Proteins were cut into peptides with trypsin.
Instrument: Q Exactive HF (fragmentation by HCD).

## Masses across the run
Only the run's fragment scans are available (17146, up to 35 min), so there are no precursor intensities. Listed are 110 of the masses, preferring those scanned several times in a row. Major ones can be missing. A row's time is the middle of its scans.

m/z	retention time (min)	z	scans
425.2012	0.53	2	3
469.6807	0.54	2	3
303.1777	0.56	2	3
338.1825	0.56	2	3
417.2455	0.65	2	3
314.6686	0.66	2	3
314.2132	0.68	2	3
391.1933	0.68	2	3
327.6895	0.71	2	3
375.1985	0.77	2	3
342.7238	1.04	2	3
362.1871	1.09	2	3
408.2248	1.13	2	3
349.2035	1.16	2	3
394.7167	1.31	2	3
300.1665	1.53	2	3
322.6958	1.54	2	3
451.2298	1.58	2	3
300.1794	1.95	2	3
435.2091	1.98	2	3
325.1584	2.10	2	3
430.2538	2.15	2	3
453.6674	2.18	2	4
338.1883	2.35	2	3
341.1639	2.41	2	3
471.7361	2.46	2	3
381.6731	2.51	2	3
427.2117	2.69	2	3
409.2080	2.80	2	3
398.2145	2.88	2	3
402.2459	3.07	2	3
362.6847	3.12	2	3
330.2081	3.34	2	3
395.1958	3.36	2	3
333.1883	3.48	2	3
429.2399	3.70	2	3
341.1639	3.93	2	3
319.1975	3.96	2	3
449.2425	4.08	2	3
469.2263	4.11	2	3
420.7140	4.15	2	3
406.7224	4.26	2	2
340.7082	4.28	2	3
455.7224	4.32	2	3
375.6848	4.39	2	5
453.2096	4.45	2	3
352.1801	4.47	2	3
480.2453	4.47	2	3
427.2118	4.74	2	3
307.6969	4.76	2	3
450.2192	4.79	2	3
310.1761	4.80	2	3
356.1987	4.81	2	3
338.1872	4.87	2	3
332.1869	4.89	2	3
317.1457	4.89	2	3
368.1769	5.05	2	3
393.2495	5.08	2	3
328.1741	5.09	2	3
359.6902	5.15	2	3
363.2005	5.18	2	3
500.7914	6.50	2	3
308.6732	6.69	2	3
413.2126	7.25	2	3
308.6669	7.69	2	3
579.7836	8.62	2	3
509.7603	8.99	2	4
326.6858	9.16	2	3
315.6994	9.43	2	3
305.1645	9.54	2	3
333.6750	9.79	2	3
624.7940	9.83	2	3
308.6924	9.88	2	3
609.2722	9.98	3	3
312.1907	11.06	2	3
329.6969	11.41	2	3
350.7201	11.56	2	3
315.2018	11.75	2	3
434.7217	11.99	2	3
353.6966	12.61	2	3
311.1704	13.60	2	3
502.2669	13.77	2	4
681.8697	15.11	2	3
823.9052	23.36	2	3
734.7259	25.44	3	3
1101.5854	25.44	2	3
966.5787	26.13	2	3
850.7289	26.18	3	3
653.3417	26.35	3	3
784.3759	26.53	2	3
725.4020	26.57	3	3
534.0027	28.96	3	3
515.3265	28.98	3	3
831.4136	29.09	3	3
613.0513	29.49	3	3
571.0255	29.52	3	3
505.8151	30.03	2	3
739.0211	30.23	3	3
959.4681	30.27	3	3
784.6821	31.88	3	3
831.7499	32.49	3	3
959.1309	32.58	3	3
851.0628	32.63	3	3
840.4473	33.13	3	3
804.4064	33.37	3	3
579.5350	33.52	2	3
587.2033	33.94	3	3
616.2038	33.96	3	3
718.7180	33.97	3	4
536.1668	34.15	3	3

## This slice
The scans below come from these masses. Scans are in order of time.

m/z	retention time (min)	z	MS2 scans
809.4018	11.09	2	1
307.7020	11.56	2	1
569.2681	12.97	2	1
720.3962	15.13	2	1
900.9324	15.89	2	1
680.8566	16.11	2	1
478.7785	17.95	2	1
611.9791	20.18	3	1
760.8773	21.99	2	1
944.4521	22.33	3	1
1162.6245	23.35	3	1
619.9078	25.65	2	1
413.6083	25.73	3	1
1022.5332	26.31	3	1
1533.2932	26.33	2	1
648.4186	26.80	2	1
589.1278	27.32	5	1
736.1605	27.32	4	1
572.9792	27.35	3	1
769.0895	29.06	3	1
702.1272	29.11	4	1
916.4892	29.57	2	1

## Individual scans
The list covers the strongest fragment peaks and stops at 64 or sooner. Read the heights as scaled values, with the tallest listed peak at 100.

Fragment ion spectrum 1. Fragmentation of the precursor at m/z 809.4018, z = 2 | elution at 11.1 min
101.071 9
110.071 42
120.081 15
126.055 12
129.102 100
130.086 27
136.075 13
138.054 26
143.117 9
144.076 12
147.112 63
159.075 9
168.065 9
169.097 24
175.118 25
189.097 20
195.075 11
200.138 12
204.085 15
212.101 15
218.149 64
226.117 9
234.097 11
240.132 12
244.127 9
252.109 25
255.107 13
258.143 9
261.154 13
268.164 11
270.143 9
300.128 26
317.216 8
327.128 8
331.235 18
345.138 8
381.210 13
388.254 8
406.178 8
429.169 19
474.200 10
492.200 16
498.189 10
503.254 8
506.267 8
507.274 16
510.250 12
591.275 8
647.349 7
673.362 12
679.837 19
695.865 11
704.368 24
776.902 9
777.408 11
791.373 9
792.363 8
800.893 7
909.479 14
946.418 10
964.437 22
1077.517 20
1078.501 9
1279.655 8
Interpretation: GGHSGAEIHVGLGNANK 0.90
Marked peaks: 147.112 y1, 261.154 y2, 503.254 y5, 673.362 y7, 909.479 y9, 1279.655 y13, 252.109 b3, 129.102 y1-18, 130.086 y1-17, 244.127 y2-17, 234.097 b3-18, 800.893 prec-17^2, 300.128 internal NAN, 345.138 internal SGAE, 110.071 H immonium

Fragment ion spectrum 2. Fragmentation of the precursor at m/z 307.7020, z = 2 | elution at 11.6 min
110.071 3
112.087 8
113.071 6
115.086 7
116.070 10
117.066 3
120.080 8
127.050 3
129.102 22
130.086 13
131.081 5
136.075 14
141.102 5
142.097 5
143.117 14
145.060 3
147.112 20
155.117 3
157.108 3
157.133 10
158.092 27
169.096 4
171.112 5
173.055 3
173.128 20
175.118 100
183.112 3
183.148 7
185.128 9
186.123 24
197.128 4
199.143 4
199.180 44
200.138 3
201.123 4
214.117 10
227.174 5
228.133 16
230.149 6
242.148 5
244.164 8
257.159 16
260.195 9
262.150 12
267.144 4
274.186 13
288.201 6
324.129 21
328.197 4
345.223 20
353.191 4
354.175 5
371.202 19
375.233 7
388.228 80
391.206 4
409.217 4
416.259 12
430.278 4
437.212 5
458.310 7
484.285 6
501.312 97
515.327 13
Interpretation: not identified

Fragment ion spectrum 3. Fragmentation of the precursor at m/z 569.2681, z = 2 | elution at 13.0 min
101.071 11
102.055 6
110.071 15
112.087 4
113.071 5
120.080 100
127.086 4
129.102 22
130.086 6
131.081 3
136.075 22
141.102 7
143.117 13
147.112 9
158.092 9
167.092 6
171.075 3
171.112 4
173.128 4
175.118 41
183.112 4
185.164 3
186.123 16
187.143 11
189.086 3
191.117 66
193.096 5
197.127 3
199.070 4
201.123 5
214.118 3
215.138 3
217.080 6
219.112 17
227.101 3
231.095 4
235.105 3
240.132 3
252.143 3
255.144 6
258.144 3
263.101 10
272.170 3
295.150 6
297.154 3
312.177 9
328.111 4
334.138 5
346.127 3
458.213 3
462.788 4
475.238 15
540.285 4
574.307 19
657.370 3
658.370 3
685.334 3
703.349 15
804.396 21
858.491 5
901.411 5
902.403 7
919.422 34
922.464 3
Interpretation: AFDTEVYHR 0.99
Marked peaks: 175.118 y1, 312.177 y2, 475.238 y3, 574.307 y4, 703.349 y5, 804.396 y6, 919.422 y7, 219.112 b2, 334.138 b3, 158.092 y1-17, 295.150 y2-17, 458.213 y3-17, 685.334 y5-18, 901.411 y7-18, 902.403 y7-17, 191.117 a2, 189.086 internal DT-28, 199.070 internal DT-18, 217.080 internal DT, 231.095 internal TE, 235.105 internal FD-28, 263.101 internal FD, 102.055 E immonium, 110.071 H immonium, 112.087 R-17 immonium, 120.080 F immonium, 136.075 Y immonium

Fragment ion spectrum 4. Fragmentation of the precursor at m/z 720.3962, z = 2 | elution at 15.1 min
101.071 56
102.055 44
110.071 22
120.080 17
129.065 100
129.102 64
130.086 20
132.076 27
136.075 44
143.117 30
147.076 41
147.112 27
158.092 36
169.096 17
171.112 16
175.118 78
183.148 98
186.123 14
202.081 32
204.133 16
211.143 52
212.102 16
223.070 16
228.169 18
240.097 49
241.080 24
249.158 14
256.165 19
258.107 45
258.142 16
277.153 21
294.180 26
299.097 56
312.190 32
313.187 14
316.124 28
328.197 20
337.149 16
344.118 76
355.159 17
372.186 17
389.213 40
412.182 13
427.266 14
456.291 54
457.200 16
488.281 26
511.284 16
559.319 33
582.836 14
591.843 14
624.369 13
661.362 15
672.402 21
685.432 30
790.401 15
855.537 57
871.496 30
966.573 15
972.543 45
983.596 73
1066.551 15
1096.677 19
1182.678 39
Interpretation: EQPLTAQLAVNQK 0.99
Marked peaks: 147.112 y1, 389.213 y3, 488.281 y4, 559.319 y5, 672.402 y6, 871.496 y8, 972.543 y9, 1182.678 y11, 591.843 y11^2, 258.107 b2, 355.159 b3, 129.102 y1-18, 130.086 y1-17, 258.142 y2-17, 372.186 y3-17, 582.836 y11-18^2, 240.097 b2-18, 241.080 b2-17, 337.149 b3-18, 102.055 a1, 294.180 internal PLT-18, 312.190 internal PLT, 313.187 internal AQL, 511.284 internal PLTAQ, 624.369 internal PLTAQL, 101.071 Q immonium

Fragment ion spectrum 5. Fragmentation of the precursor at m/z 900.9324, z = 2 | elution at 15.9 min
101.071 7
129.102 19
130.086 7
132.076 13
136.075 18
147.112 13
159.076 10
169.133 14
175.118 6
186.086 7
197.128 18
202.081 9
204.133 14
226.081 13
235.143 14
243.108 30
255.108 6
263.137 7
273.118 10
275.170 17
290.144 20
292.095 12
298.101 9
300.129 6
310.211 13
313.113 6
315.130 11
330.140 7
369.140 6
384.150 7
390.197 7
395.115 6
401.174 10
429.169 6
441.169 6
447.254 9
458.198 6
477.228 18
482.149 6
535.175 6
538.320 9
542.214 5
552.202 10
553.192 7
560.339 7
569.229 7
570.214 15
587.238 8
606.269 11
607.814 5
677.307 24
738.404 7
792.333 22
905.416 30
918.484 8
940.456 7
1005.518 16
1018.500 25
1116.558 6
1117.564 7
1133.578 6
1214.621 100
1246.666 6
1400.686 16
Interpretation: ASNQGEPVILDAESDAGK 0.99
Marked peaks: 147.112 y1, 204.133 y2, 275.170 y3, 390.197 y4, 477.228 y5, 606.269 y6, 677.307 y7, 792.333 y8, 905.416 y9, 1018.500 y10, 1117.564 y11, 1214.621 y12, 607.814 y12^2, 1400.686 y14, 159.076 b2, 273.118 b3, 401.174 b4, 458.198 b5, 587.238 b6, 129.102 y1-18, 130.086 y1-17, 255.108 b3-18, 384.150 b4-17, 441.169 b5-17, 569.229 b6-18, 570.214 b6-17, 169.133 internal PV-28, 186.086 internal QG, 197.128 internal PV, 202.081 internal SN, 243.108 internal NQ, 300.129 internal NQG, 310.211 internal PVI, 315.130 internal QGE, 330.140 internal SNQ, 429.169 internal NQGE, 538.320 internal PVILD, 101.071 Q immonium

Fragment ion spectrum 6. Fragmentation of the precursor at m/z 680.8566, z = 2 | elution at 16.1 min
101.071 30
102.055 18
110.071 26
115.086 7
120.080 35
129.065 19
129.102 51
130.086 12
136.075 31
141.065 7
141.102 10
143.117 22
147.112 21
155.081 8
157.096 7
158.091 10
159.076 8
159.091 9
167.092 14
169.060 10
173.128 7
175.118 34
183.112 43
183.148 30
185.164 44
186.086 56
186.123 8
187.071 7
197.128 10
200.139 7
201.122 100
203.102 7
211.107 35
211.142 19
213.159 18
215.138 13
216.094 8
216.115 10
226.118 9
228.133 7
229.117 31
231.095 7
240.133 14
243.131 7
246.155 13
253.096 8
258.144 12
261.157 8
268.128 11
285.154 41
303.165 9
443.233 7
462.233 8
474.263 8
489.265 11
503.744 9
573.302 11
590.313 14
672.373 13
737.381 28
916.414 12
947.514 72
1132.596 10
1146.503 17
Interpretation: EVGQPIFTNVEK 0.99
Marked peaks: 147.112 y1, 489.265 y4, 590.313 y5, 737.381 y6, 947.514 y8, 474.263 y8^2, 1132.596 y10, 229.117 b2, 129.102 y1-18, 130.086 y1-17, 211.107 b2-18, 268.128 b3-18, 102.055 a1, 201.122 a2, 258.144 a3, 285.154 internal VGQ, 462.233 internal FTNV, 573.302 internal PIFTN, 672.373 internal PIFTNV, 101.071 Q immonium, 120.080 F immonium

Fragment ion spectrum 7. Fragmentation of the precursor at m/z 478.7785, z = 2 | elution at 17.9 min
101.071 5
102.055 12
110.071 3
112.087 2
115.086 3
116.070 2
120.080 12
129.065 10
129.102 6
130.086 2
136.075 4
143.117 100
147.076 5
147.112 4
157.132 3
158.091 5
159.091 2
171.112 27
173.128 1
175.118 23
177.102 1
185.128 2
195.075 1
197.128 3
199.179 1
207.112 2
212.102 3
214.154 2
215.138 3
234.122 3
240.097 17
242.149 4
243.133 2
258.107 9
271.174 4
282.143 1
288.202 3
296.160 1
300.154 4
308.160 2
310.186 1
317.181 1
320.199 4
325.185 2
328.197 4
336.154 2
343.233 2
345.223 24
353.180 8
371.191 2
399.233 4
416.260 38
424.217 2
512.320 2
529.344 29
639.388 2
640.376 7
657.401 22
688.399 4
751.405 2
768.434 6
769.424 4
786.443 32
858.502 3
Interpretation: GIEQLAGLR 0.99
Marked peaks: 175.118 y1, 288.202 y2, 345.223 y3, 416.260 y4, 529.344 y5, 657.401 y6, 786.443 y7, 171.112 b2, 300.154 b3, 158.091 y1-17, 271.174 y2-17, 328.197 y3-17, 399.233 y4-17, 512.320 y5-17, 640.376 y6-17, 768.434 y7-18, 769.424 y7-17, 282.143 b3-18, 143.117 a2, 129.065 internal AG, 157.132 internal LA-28, 185.128 internal LA, 214.154 internal QL-28, 215.138 internal IE-28, 240.097 internal EQ-18, 242.149 internal QL, 243.133 internal IE, 258.107 internal EQ, 353.180 internal IEQ-18, 371.191 internal IEQ, 101.071 Q immonium, 102.055 E immonium, 112.087 R-17 immonium

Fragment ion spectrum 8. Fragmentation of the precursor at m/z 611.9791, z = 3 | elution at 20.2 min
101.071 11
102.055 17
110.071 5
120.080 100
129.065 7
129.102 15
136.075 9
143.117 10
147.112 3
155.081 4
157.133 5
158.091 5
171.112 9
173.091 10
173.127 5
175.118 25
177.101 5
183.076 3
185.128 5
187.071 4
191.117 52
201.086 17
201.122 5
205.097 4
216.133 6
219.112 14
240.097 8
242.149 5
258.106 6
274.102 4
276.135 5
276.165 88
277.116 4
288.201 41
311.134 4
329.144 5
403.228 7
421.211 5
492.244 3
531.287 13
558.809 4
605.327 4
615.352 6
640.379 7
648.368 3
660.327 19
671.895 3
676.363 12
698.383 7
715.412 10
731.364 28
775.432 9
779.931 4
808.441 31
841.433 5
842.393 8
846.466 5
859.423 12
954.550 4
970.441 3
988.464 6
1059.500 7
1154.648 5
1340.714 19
Interpretation: SKEFIAVAEQAEQDLR 0.99
Marked peaks: 175.118 y1, 288.201 y2, 403.228 y3, 531.287 y4, 660.327 y5, 731.364 y6, 859.423 y7, 988.464 y8, 1059.500 y9, 216.133 b2, 173.091 b3^2, 492.244 b4, 605.327 b5, 676.363 b6, 775.432 b7, 846.466 b8, 158.091 y1-17, 842.393 y7-17, 421.211 y7-18^2, 648.368 a6, 143.117 internal AV-28, 157.133 internal IA-28, 171.112 internal AV, 183.076 internal AE-18, 185.128 internal IA, 201.086 internal AE, 240.097 internal EQ-18, 242.149 internal AVA, 258.106 internal EQ, 277.116 internal EF, 311.134 internal AEQ-18, 329.144 internal AEQ, 101.071 Q immonium, 102.055 E immonium, 120.080 F immonium

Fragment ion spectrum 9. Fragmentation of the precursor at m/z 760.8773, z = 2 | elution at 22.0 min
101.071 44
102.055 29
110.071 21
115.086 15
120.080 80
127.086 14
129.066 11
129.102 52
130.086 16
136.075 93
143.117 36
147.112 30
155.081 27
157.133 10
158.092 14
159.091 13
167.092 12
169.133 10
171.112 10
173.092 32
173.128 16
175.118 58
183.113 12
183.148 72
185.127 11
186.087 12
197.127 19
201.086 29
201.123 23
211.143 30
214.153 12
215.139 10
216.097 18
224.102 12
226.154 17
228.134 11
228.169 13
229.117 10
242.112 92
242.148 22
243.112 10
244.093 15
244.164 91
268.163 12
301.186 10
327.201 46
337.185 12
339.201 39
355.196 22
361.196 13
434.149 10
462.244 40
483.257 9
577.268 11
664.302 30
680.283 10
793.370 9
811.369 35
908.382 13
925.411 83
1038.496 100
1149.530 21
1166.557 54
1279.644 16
Interpretation: SGPLQLNFSDTWR 0.99
Marked peaks: 175.118 y1, 361.196 y2, 462.244 y3, 577.268 y4, 664.302 y5, 811.369 y6, 925.411 y7, 1038.496 y8, 1166.557 y9, 1279.644 y10, 242.112 b3, 355.196 b4, 483.257 b5, 158.092 y1-17, 908.382 y7-17, 1149.530 y9-17, 224.102 b3-18, 337.185 b4-18, 327.201 a4, 127.086 internal GP-28, 155.081 internal GP, 183.148 internal PL-28, 211.143 internal PL, 214.153 internal LQ-28, 228.134 internal LN, 242.148 internal LQ, 268.163 internal GPL, 339.201 internal PLQ, 101.071 Q immonium, 120.080 F immonium, 159.091 W immonium

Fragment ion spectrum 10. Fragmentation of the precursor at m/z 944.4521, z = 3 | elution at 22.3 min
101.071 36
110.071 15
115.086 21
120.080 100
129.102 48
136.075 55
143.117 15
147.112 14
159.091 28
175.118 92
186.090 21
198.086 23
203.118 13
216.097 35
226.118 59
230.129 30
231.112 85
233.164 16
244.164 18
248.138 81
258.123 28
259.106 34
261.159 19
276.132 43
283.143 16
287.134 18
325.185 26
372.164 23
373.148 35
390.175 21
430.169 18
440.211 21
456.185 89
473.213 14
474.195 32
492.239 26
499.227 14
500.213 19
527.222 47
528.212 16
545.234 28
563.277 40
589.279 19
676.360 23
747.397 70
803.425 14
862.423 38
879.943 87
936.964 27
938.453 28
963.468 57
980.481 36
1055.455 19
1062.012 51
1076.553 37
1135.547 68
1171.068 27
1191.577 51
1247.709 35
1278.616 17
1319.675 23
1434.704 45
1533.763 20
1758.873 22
Interpretation: QFNTAFYSNPQVDKDLTDALATTDR 0.99
Marked peaks: 175.118 y1, 492.239 y4, 563.277 y5, 676.360 y6, 747.397 y7, 862.423 y8, 963.468 y9, 1076.553 y10, 1191.577 y11, 1319.675 y12, 1434.704 y13, 1533.763 y14, 1758.873 y16, 879.943 y16^2, 936.964 y17^2, 980.481 y18^2, 1062.012 y19^2, 1135.547 y20^2, 1171.068 y21^2, 1278.616 y23^2, 276.132 b2, 390.175 b3, 258.123 b2-18, 259.106 b2-17, 372.164 b3-18, 373.148 b3-17, 473.213 b4-18, 474.195 b4-17, 545.234 b5-17, 1055.455 b9-18, 101.071 a1, 248.138 a2, 938.453 prec-18^3, 198.086 internal NT-18, 216.097 internal NT, 226.118 internal PQ, 287.134 internal NTA, 325.185 internal PQV, 440.211 internal PQVD, 120.080 F immonium, 136.075 Y immonium

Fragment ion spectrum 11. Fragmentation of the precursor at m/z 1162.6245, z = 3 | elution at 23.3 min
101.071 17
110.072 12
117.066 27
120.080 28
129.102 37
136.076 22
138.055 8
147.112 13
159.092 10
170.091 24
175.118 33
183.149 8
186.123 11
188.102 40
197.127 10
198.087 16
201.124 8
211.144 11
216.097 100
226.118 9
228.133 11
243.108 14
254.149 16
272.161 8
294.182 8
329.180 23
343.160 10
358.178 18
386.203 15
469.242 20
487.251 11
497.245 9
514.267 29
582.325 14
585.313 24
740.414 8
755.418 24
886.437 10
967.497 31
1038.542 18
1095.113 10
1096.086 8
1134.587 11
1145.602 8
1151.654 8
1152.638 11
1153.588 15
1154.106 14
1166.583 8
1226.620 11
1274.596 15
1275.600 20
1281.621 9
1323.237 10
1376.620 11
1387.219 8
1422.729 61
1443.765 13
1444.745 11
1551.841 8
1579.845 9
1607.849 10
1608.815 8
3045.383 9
Interpretation: [Carbamidomethyl]-SALGTLNQNDLLLLNGALGKPVSTAPDAVAPQNR 0.40; alternatively something else 0.60
Marked peaks: 175.118 y1, 514.267 y4, 585.313 y5, 755.418 y7, 967.497 y9, 1038.542 y10, 1226.620 y12, 1422.729 y14, 1607.849 y16, 1095.113 y22^2, 1151.654 y23^2, 1443.765 y28^2, 216.097 b2, 329.180 b3, 386.203 b4, 487.251 b5, 497.245 y4-17, 198.087 b2-18, 469.242 b5-18, 582.325 b6-18, 1166.583 b11-18, 117.066 a1, 188.102 a2, 186.123 internal GK, 197.127 internal PV, 226.118 internal PQ, 228.133 internal LN, 243.108 internal NQ, 254.149 internal LGT-18, 272.161 internal LGT, 343.160 internal NDL, 101.071 Q immonium

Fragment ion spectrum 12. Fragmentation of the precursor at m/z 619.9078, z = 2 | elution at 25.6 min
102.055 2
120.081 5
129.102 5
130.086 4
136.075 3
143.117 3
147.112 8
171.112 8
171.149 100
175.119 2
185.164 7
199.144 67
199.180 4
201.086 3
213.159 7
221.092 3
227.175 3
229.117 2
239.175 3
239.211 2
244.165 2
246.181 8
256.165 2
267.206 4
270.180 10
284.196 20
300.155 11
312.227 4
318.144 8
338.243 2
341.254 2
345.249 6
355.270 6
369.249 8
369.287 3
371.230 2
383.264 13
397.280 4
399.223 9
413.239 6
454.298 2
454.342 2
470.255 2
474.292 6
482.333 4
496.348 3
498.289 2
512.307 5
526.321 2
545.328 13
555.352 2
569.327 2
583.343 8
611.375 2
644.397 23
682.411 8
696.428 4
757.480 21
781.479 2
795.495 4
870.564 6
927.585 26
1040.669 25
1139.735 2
Interpretation: VVLGLIVAEVVK 0.99
Marked peaks: 147.112 y1, 246.181 y2, 345.249 y3, 474.292 y4, 545.328 y5, 644.397 y6, 757.480 y7, 870.564 y8, 927.585 y9, 1040.669 y10, 1139.735 y11, 199.144 b2, 312.227 b3, 369.249 b4, 482.333 b5, 129.102 y1-18, 130.086 y1-17, 171.149 a2, 341.254 a4, 143.117 internal LG-28, 171.112 internal LG, 185.164 internal VL-28, 199.180 internal LI-28, 201.086 internal AE, 213.159 internal VL, 227.175 internal LI, 229.117 internal EV, 270.180 internal VLG, 284.196 internal LGL, 300.155 internal VAE, 383.264 internal VLGL, 397.280 internal LGLI, 399.223 internal VAEV, 413.239 internal IVAE, 102.055 E immonium

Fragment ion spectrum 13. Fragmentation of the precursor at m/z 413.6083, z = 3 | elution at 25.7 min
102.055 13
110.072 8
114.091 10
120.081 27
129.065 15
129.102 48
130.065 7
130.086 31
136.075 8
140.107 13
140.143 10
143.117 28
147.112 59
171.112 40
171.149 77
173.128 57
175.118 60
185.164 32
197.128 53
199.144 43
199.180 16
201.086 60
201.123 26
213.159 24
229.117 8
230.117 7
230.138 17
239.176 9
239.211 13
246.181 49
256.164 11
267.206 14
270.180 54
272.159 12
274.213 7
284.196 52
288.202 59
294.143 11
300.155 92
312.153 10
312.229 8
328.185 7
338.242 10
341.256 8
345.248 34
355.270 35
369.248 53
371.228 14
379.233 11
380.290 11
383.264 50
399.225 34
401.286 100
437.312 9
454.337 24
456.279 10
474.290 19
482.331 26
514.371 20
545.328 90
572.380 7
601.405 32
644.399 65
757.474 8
Same neutral mass as scan 12, in a different charge state and at about the same time. Recurring here: scan 12's b5, y1, y2, y3, y4, y5, y6 and y7.
Interpretation: VVLGLIVAEVVK 0.99
Marked peaks: 147.112 y1, 246.181 y2, 345.248 y3, 173.128 y3^2, 474.290 y4, 545.328 y5, 644.399 y6, 757.474 y7, 199.144 b2, 312.229 b3, 369.248 b4, 482.331 b5, 129.102 y1-18, 130.086 y1-17, 456.279 y4-18, 171.149 a2, 341.256 a4, 454.337 a5, 270.180 internal VLG, 284.196 internal LGL, 300.155 internal VAE, 328.185 internal EVV, 383.264 internal VLGL, 399.225 internal VAEV, 102.055 E immonium

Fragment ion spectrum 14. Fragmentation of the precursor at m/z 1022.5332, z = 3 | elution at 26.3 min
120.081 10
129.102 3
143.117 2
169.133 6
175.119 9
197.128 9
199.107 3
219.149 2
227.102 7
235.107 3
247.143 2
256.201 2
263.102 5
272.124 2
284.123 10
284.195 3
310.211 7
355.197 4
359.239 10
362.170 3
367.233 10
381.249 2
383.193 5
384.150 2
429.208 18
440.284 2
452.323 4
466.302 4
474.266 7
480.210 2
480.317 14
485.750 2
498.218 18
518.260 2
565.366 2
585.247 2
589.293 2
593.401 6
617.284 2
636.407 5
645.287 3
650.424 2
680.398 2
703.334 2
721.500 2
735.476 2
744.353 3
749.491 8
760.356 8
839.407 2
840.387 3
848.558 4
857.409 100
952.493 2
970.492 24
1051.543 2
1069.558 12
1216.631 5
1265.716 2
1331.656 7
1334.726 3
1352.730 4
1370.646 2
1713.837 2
Interpretation: LGIPVIGVVDTNSSPEGVDFVIPGNDDAIR 0.99
Marked peaks: 175.119 y1, 359.239 y3, 474.266 y4, 589.293 y5, 703.334 y6, 760.356 y7, 857.409 y8, 429.208 y8^2, 970.492 y9, 485.750 y9^2, 1069.558 y10, 1216.631 y11, 1331.656 y12, 1713.837 y16, 284.195 b3, 381.249 b4, 480.317 b5, 593.401 b6, 650.424 b7, 749.491 b8, 848.558 b9, 1265.716 b13, 1352.730 b14, 840.387 y8-17, 1051.543 y10-18, 1334.726 b14-18, 143.117 a2, 256.201 a3, 452.323 a5, 721.500 a8, 169.133 internal PV-28, 197.128 internal PV, 199.107 internal PE-28, 219.149 internal FV-28, 227.102 internal PE, 235.107 internal DF-28, 247.143 internal FV, 263.102 internal DF, 272.124 internal SSP, 284.123 internal PEG, 310.211 internal IPV, 362.170 internal VDF, 367.233 internal GIPV, 383.193 internal PEGV, 384.150 internal PGND, 466.302 internal PVIGV, 498.218 internal PEGVD, 565.366 internal PVIGVV, 645.287 internal PEGVDF, 120.081 F immonium

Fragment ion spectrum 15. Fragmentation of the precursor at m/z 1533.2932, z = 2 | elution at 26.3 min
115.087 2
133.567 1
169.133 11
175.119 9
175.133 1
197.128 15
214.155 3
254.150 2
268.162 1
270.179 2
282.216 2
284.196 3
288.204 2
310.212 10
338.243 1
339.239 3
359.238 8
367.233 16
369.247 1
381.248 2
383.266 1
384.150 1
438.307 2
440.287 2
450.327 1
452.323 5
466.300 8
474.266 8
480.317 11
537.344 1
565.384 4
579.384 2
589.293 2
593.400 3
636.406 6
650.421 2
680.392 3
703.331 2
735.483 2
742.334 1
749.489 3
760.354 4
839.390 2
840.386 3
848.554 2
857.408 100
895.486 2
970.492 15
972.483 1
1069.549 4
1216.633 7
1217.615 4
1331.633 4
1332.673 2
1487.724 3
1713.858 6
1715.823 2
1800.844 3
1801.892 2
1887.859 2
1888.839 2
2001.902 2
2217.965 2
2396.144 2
Same neutral mass as scan 14, at another charge and at about the same time. Shared peaks include scan 14's y5, y6, y7, y8, y9, y10, y11 and y16.
Interpretation: LGIPVIGVVDTNSSPEGVDFVIPGNDDAIR 0.99
Marked peaks: 175.119 y1, 288.204 y2, 359.238 y3, 474.266 y4, 589.293 y5, 703.331 y6, 760.354 y7, 857.408 y8, 970.492 y9, 1069.549 y10, 1216.633 y11, 1487.724 y14, 1713.858 y16, 284.196 b3, 381.248 b4, 480.317 b5, 593.400 b6, 650.421 b7, 749.489 b8, 848.554 b9, 839.390 y8-18, 840.386 y8-17, 452.323 a5, 169.133 internal PV-28, 197.128 internal PV, 268.162 internal GIP, 270.179 internal VIG, 310.212 internal IPV, 367.233 internal GIPV, 369.247 internal VIGV, 384.150 internal PGND, 466.300 internal PVIGV

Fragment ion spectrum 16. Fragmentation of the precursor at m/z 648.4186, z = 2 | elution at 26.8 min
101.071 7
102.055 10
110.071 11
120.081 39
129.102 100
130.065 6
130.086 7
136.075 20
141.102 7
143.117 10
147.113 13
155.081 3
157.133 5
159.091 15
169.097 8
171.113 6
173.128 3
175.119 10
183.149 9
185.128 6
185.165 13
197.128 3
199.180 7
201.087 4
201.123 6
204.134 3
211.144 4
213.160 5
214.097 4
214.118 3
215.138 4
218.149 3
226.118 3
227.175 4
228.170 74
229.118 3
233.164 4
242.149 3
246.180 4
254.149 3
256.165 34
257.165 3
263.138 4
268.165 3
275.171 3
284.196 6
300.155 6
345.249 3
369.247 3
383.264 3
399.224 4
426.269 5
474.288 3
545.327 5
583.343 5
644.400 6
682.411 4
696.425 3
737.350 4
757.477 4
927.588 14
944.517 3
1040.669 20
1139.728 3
Relative to scan 13, this peptide measures about 57.02 Da heavier. Recurring here: that scan's y1, y2, y3, y4, y5, y6 and y7. Moved by the same mass: scan 13's b2 to 256.165, b3 to 369.247, b4 to 426.269.
Interpretation: [Carbamidomethyl]-VVLGLIVAEVVK 0.85; alternatively something else 0.15
Marked peaks: 147.113 y1, 246.180 y2, 345.249 y3, 474.288 y4, 545.327 y5, 644.400 y6, 757.477 y7, 927.588 y9, 1040.669 y10, 1139.728 y11, 256.165 b2, 369.247 b3, 426.269 b4, 130.086 y1-17, 129.102 a1, 228.170 a2, 143.117 internal LG-28, 171.113 internal LG, 185.165 internal VL-28, 199.180 internal LI-28, 201.087 internal AE, 201.123 internal EV-28, 213.160 internal VL, 227.175 internal LI, 229.118 internal EV, 284.196 internal LGL, 300.155 internal VAE, 383.264 internal VLGL, 399.224 internal VAEV, 102.055 E immonium

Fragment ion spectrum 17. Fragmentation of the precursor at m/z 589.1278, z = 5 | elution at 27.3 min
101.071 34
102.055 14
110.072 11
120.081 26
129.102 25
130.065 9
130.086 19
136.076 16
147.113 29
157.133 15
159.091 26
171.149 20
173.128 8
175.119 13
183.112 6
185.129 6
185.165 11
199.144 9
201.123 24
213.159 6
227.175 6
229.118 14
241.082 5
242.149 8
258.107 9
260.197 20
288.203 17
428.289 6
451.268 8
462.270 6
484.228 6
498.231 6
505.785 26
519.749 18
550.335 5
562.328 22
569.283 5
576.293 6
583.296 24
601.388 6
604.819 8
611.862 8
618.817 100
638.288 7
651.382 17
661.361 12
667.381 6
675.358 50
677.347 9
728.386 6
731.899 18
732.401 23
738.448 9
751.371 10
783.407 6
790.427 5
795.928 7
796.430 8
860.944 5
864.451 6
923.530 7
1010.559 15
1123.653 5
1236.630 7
Interpretation: VVWHNRPFEAIIQEVLSGQHDLLLK 0.99
Marked peaks: 147.113 y1, 260.197 y2, 601.388 y5, 738.448 y6, 923.530 y8, 462.270 y8^2, 1010.559 y9, 505.785 y9^2, 1123.653 y10, 562.328 y10^2, 611.862 y11^2, 199.144 b2, 583.296 b9^2, 1236.630 b10, 618.817 b10^2, 675.358 b11^2, 731.899 b12^2, 795.928 b13^2, 129.102 y1-18, 130.086 y1-17, 667.381 y12-18^2, 171.149 a2, 157.133 internal AI-28, 173.128 internal LS-28, 183.112 internal LS-18, 185.129 internal AI, 185.165 internal VL-28, 201.123 internal LS, 213.159 internal VL, 227.175 internal II, 229.118 internal EV, 242.149 internal IQ, 258.107 internal QE, 101.071 Q immonium, 102.055 E immonium, 110.072 H immonium, 120.081 F immonium, 159.091 W immonium, 732.401 b12^2+i, 796.430 b13^2+i

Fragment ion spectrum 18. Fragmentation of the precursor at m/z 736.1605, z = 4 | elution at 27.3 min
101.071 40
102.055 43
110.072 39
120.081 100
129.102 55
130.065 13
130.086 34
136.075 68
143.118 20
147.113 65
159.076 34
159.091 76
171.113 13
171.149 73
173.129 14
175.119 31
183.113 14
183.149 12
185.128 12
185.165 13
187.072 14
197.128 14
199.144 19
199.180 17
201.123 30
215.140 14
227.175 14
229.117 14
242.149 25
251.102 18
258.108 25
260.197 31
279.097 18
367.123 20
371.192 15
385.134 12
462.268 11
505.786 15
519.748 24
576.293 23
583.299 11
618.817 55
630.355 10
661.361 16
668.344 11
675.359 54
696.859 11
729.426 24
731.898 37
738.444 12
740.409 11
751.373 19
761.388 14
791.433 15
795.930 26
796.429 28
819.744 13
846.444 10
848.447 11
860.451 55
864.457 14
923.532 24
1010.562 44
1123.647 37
The same neutral mass as scan 17, in a different charge state and at about the same time. The peaks in common include that scan's y1, y2, y6, y8, y8^2, y9, y9^2 and y10.
Interpretation: VVWHNRPFEAIIQEVLSGQHDLLLK 0.90
Marked peaks: 147.113 y1, 260.197 y2, 738.444 y6, 923.532 y8, 462.268 y8^2, 1010.562 y9, 505.786 y9^2, 1123.647 y10, 740.409 y13^2, 199.144 b2, 583.299 b9^2, 618.817 b10^2, 675.359 b11^2, 731.898 b12^2, 795.930 b13^2, 860.451 b14^2, 129.102 y1-18, 130.086 y1-17, 171.149 a2, 173.129 internal LS-28, 183.113 internal LS-18, 185.128 internal AI, 199.180 internal II-28, 201.123 internal LS, 227.175 internal II, 229.117 internal EV, 242.149 internal IQ, 258.108 internal QE, 371.192 internal IQE, 101.071 Q immonium, 102.055 E immonium, 110.072 H immonium, 120.081 F immonium, 159.091 W immonium, 796.429 b13^2+i

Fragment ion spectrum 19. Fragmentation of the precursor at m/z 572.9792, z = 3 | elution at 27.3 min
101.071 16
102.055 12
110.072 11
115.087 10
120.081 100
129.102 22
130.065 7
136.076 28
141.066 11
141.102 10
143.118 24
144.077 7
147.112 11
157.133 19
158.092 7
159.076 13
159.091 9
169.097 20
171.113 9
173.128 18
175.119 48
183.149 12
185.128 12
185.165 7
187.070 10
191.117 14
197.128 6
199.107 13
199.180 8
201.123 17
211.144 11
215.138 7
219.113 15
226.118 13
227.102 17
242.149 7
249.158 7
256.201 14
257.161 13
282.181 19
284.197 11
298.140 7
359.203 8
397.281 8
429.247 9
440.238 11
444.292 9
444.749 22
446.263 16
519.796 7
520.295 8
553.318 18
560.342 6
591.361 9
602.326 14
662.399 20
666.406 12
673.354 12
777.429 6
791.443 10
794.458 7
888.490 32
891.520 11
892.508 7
Interpretation: GESLESLIPEAFAVVR 0.90
Marked peaks: 175.119 y1, 444.292 y4, 591.361 y5, 662.399 y6, 791.443 y7, 888.490 y8, 444.749 y8^2, 187.070 b2, 158.092 y1-17, 257.161 y2-17, 159.076 a2, 298.140 internal PEA, 102.055 E immonium, 120.081 F immonium

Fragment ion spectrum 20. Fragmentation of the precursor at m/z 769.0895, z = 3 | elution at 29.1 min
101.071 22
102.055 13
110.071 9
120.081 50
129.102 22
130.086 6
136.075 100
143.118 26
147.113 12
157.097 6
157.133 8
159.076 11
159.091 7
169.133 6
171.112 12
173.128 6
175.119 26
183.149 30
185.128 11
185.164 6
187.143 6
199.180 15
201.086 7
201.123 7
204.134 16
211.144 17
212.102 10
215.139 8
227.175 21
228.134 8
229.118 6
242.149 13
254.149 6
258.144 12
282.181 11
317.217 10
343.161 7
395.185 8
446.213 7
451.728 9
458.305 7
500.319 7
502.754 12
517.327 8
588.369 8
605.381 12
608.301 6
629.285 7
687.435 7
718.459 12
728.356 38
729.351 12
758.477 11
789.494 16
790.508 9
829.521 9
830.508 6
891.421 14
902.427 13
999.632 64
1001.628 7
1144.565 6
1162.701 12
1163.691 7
Interpretation: VALM[Oxidation]M[Oxidation]PNLLQYPIALFGILR 0.90
Marked peaks: 175.119 y1, 458.305 y4, 605.381 y5, 718.459 y6, 789.494 y7, 999.632 y9, 500.319 y9^2, 1162.701 y10, 171.112 b2, 143.118 a2, 282.181 internal PIA, 101.071 Q immonium, 120.081 F immonium, 136.075 Y immonium

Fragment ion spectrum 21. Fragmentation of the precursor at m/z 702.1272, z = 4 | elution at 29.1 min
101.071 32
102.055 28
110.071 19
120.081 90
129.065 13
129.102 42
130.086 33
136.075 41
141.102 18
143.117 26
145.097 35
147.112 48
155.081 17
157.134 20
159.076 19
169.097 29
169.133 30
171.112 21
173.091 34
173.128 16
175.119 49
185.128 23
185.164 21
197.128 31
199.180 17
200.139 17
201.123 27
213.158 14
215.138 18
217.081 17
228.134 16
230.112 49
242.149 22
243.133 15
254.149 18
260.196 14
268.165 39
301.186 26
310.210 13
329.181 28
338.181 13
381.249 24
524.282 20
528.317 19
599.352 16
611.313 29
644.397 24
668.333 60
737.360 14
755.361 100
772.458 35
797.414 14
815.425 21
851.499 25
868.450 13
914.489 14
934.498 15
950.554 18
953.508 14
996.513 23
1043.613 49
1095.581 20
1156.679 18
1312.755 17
Interpretation: APVLFASEVATGLFGHLVGAISGSSVYR 0.99
Marked peaks: 175.119 y1, 338.181 y2, 524.282 y4, 611.313 y5, 668.333 y6, 755.361 y7, 868.450 y8, 996.513 y10, 1095.581 y11, 169.097 b2, 268.165 b3, 381.249 b4, 528.317 b5, 599.352 b6, 815.425 b8, 914.489 b9, 737.360 y7-18, 797.414 b8-18, 141.102 a2, 101.071 internal GA-28, 129.065 internal GA, 143.117 internal VA-28, 157.134 internal AI-28, 159.076 internal AS, 169.133 internal PV-28, 171.112 internal VA, 173.128 internal IS-28, 185.128 internal AI, 185.164 internal VL-28, 197.128 internal PV, 201.123 internal IS, 213.158 internal VL, 217.081 internal SE, 228.134 internal VGA, 242.149 internal GAI, 310.210 internal PVL, 102.055 E immonium, 110.071 H immonium, 120.081 F immonium, 136.075 Y immonium
Apparently also in the isolation window: TAGVLGPVVGVIGTLQALEAIK (3+), giving 147.112 y1, 173.091 b2, 230.112 b3, 260.196 y2, 329.181 b4, 644.397 y6, 772.458 y7, 851.499 b10, 1043.613 y10

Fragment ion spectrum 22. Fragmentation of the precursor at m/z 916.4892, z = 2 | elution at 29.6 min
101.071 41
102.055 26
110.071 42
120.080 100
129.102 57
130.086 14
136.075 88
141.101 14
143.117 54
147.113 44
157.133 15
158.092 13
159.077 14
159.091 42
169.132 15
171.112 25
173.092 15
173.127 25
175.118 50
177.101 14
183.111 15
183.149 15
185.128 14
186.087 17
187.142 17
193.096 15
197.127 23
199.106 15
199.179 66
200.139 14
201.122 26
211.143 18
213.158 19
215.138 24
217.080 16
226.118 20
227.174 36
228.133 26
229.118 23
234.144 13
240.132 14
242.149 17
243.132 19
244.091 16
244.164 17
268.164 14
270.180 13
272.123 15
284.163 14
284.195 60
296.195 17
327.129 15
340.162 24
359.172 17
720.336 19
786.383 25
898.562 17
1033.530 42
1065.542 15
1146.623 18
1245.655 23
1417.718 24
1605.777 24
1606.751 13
Interpretation: ILGMGDVLSLIEDIESK 0.99
Marked peaks: 147.113 y1, 234.144 y2, 720.336 y6, 1033.530 y9, 1146.623 y10, 1417.718 y13, 1605.777 y15, 227.174 b2, 284.195 b3, 129.102 y1-18, 130.086 y1-17, 199.179 a2, 272.123 internal GDV, 359.172 internal LGMG, 102.055 E immonium

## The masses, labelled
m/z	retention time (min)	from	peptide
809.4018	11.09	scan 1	GGHSGAEIHVGLGNANK
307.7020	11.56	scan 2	not assigned
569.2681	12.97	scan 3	AFDTEVYHR
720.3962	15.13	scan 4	EQPLTAQLAVNQK
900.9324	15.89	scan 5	ASNQGEPVILDAESDAGK
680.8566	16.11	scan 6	EVGQPIFTNVEK
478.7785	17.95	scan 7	GIEQLAGLR
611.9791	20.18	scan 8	SKEFIAVAEQAEQDLR
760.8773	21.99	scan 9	SGPLQLNFSDTWR
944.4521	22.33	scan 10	QFNTAFYSNPQVDKDLTDALATTDR
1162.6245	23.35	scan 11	[Carbamidomethyl]-SALGTLNQNDLLLLNGALGKPVSTAPDAVAPQNR (only a guess)
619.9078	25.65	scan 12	VVLGLIVAEVVK
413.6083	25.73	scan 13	VVLGLIVAEVVK
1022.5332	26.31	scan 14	LGIPVIGVVDTNSSPEGVDFVIPGNDDAIR
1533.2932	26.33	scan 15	LGIPVIGVVDTNSSPEGVDFVIPGNDDAIR
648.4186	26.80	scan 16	[Carbamidomethyl]-VVLGLIVAEVVK
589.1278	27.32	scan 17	VVWHNRPFEAIIQEVLSGQHDLLLK
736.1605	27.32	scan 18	VVWHNRPFEAIIQEVLSGQHDLLLK
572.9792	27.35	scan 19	GESLESLIPEAFAVVR
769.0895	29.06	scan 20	VALM[Oxidation]M[Oxidation]PNLLQYPIALFGILR
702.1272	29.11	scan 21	APVLFASEVATGLFGHLVGAISGSSVYR
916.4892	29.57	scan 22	ILGMGDVLSLIEDIESK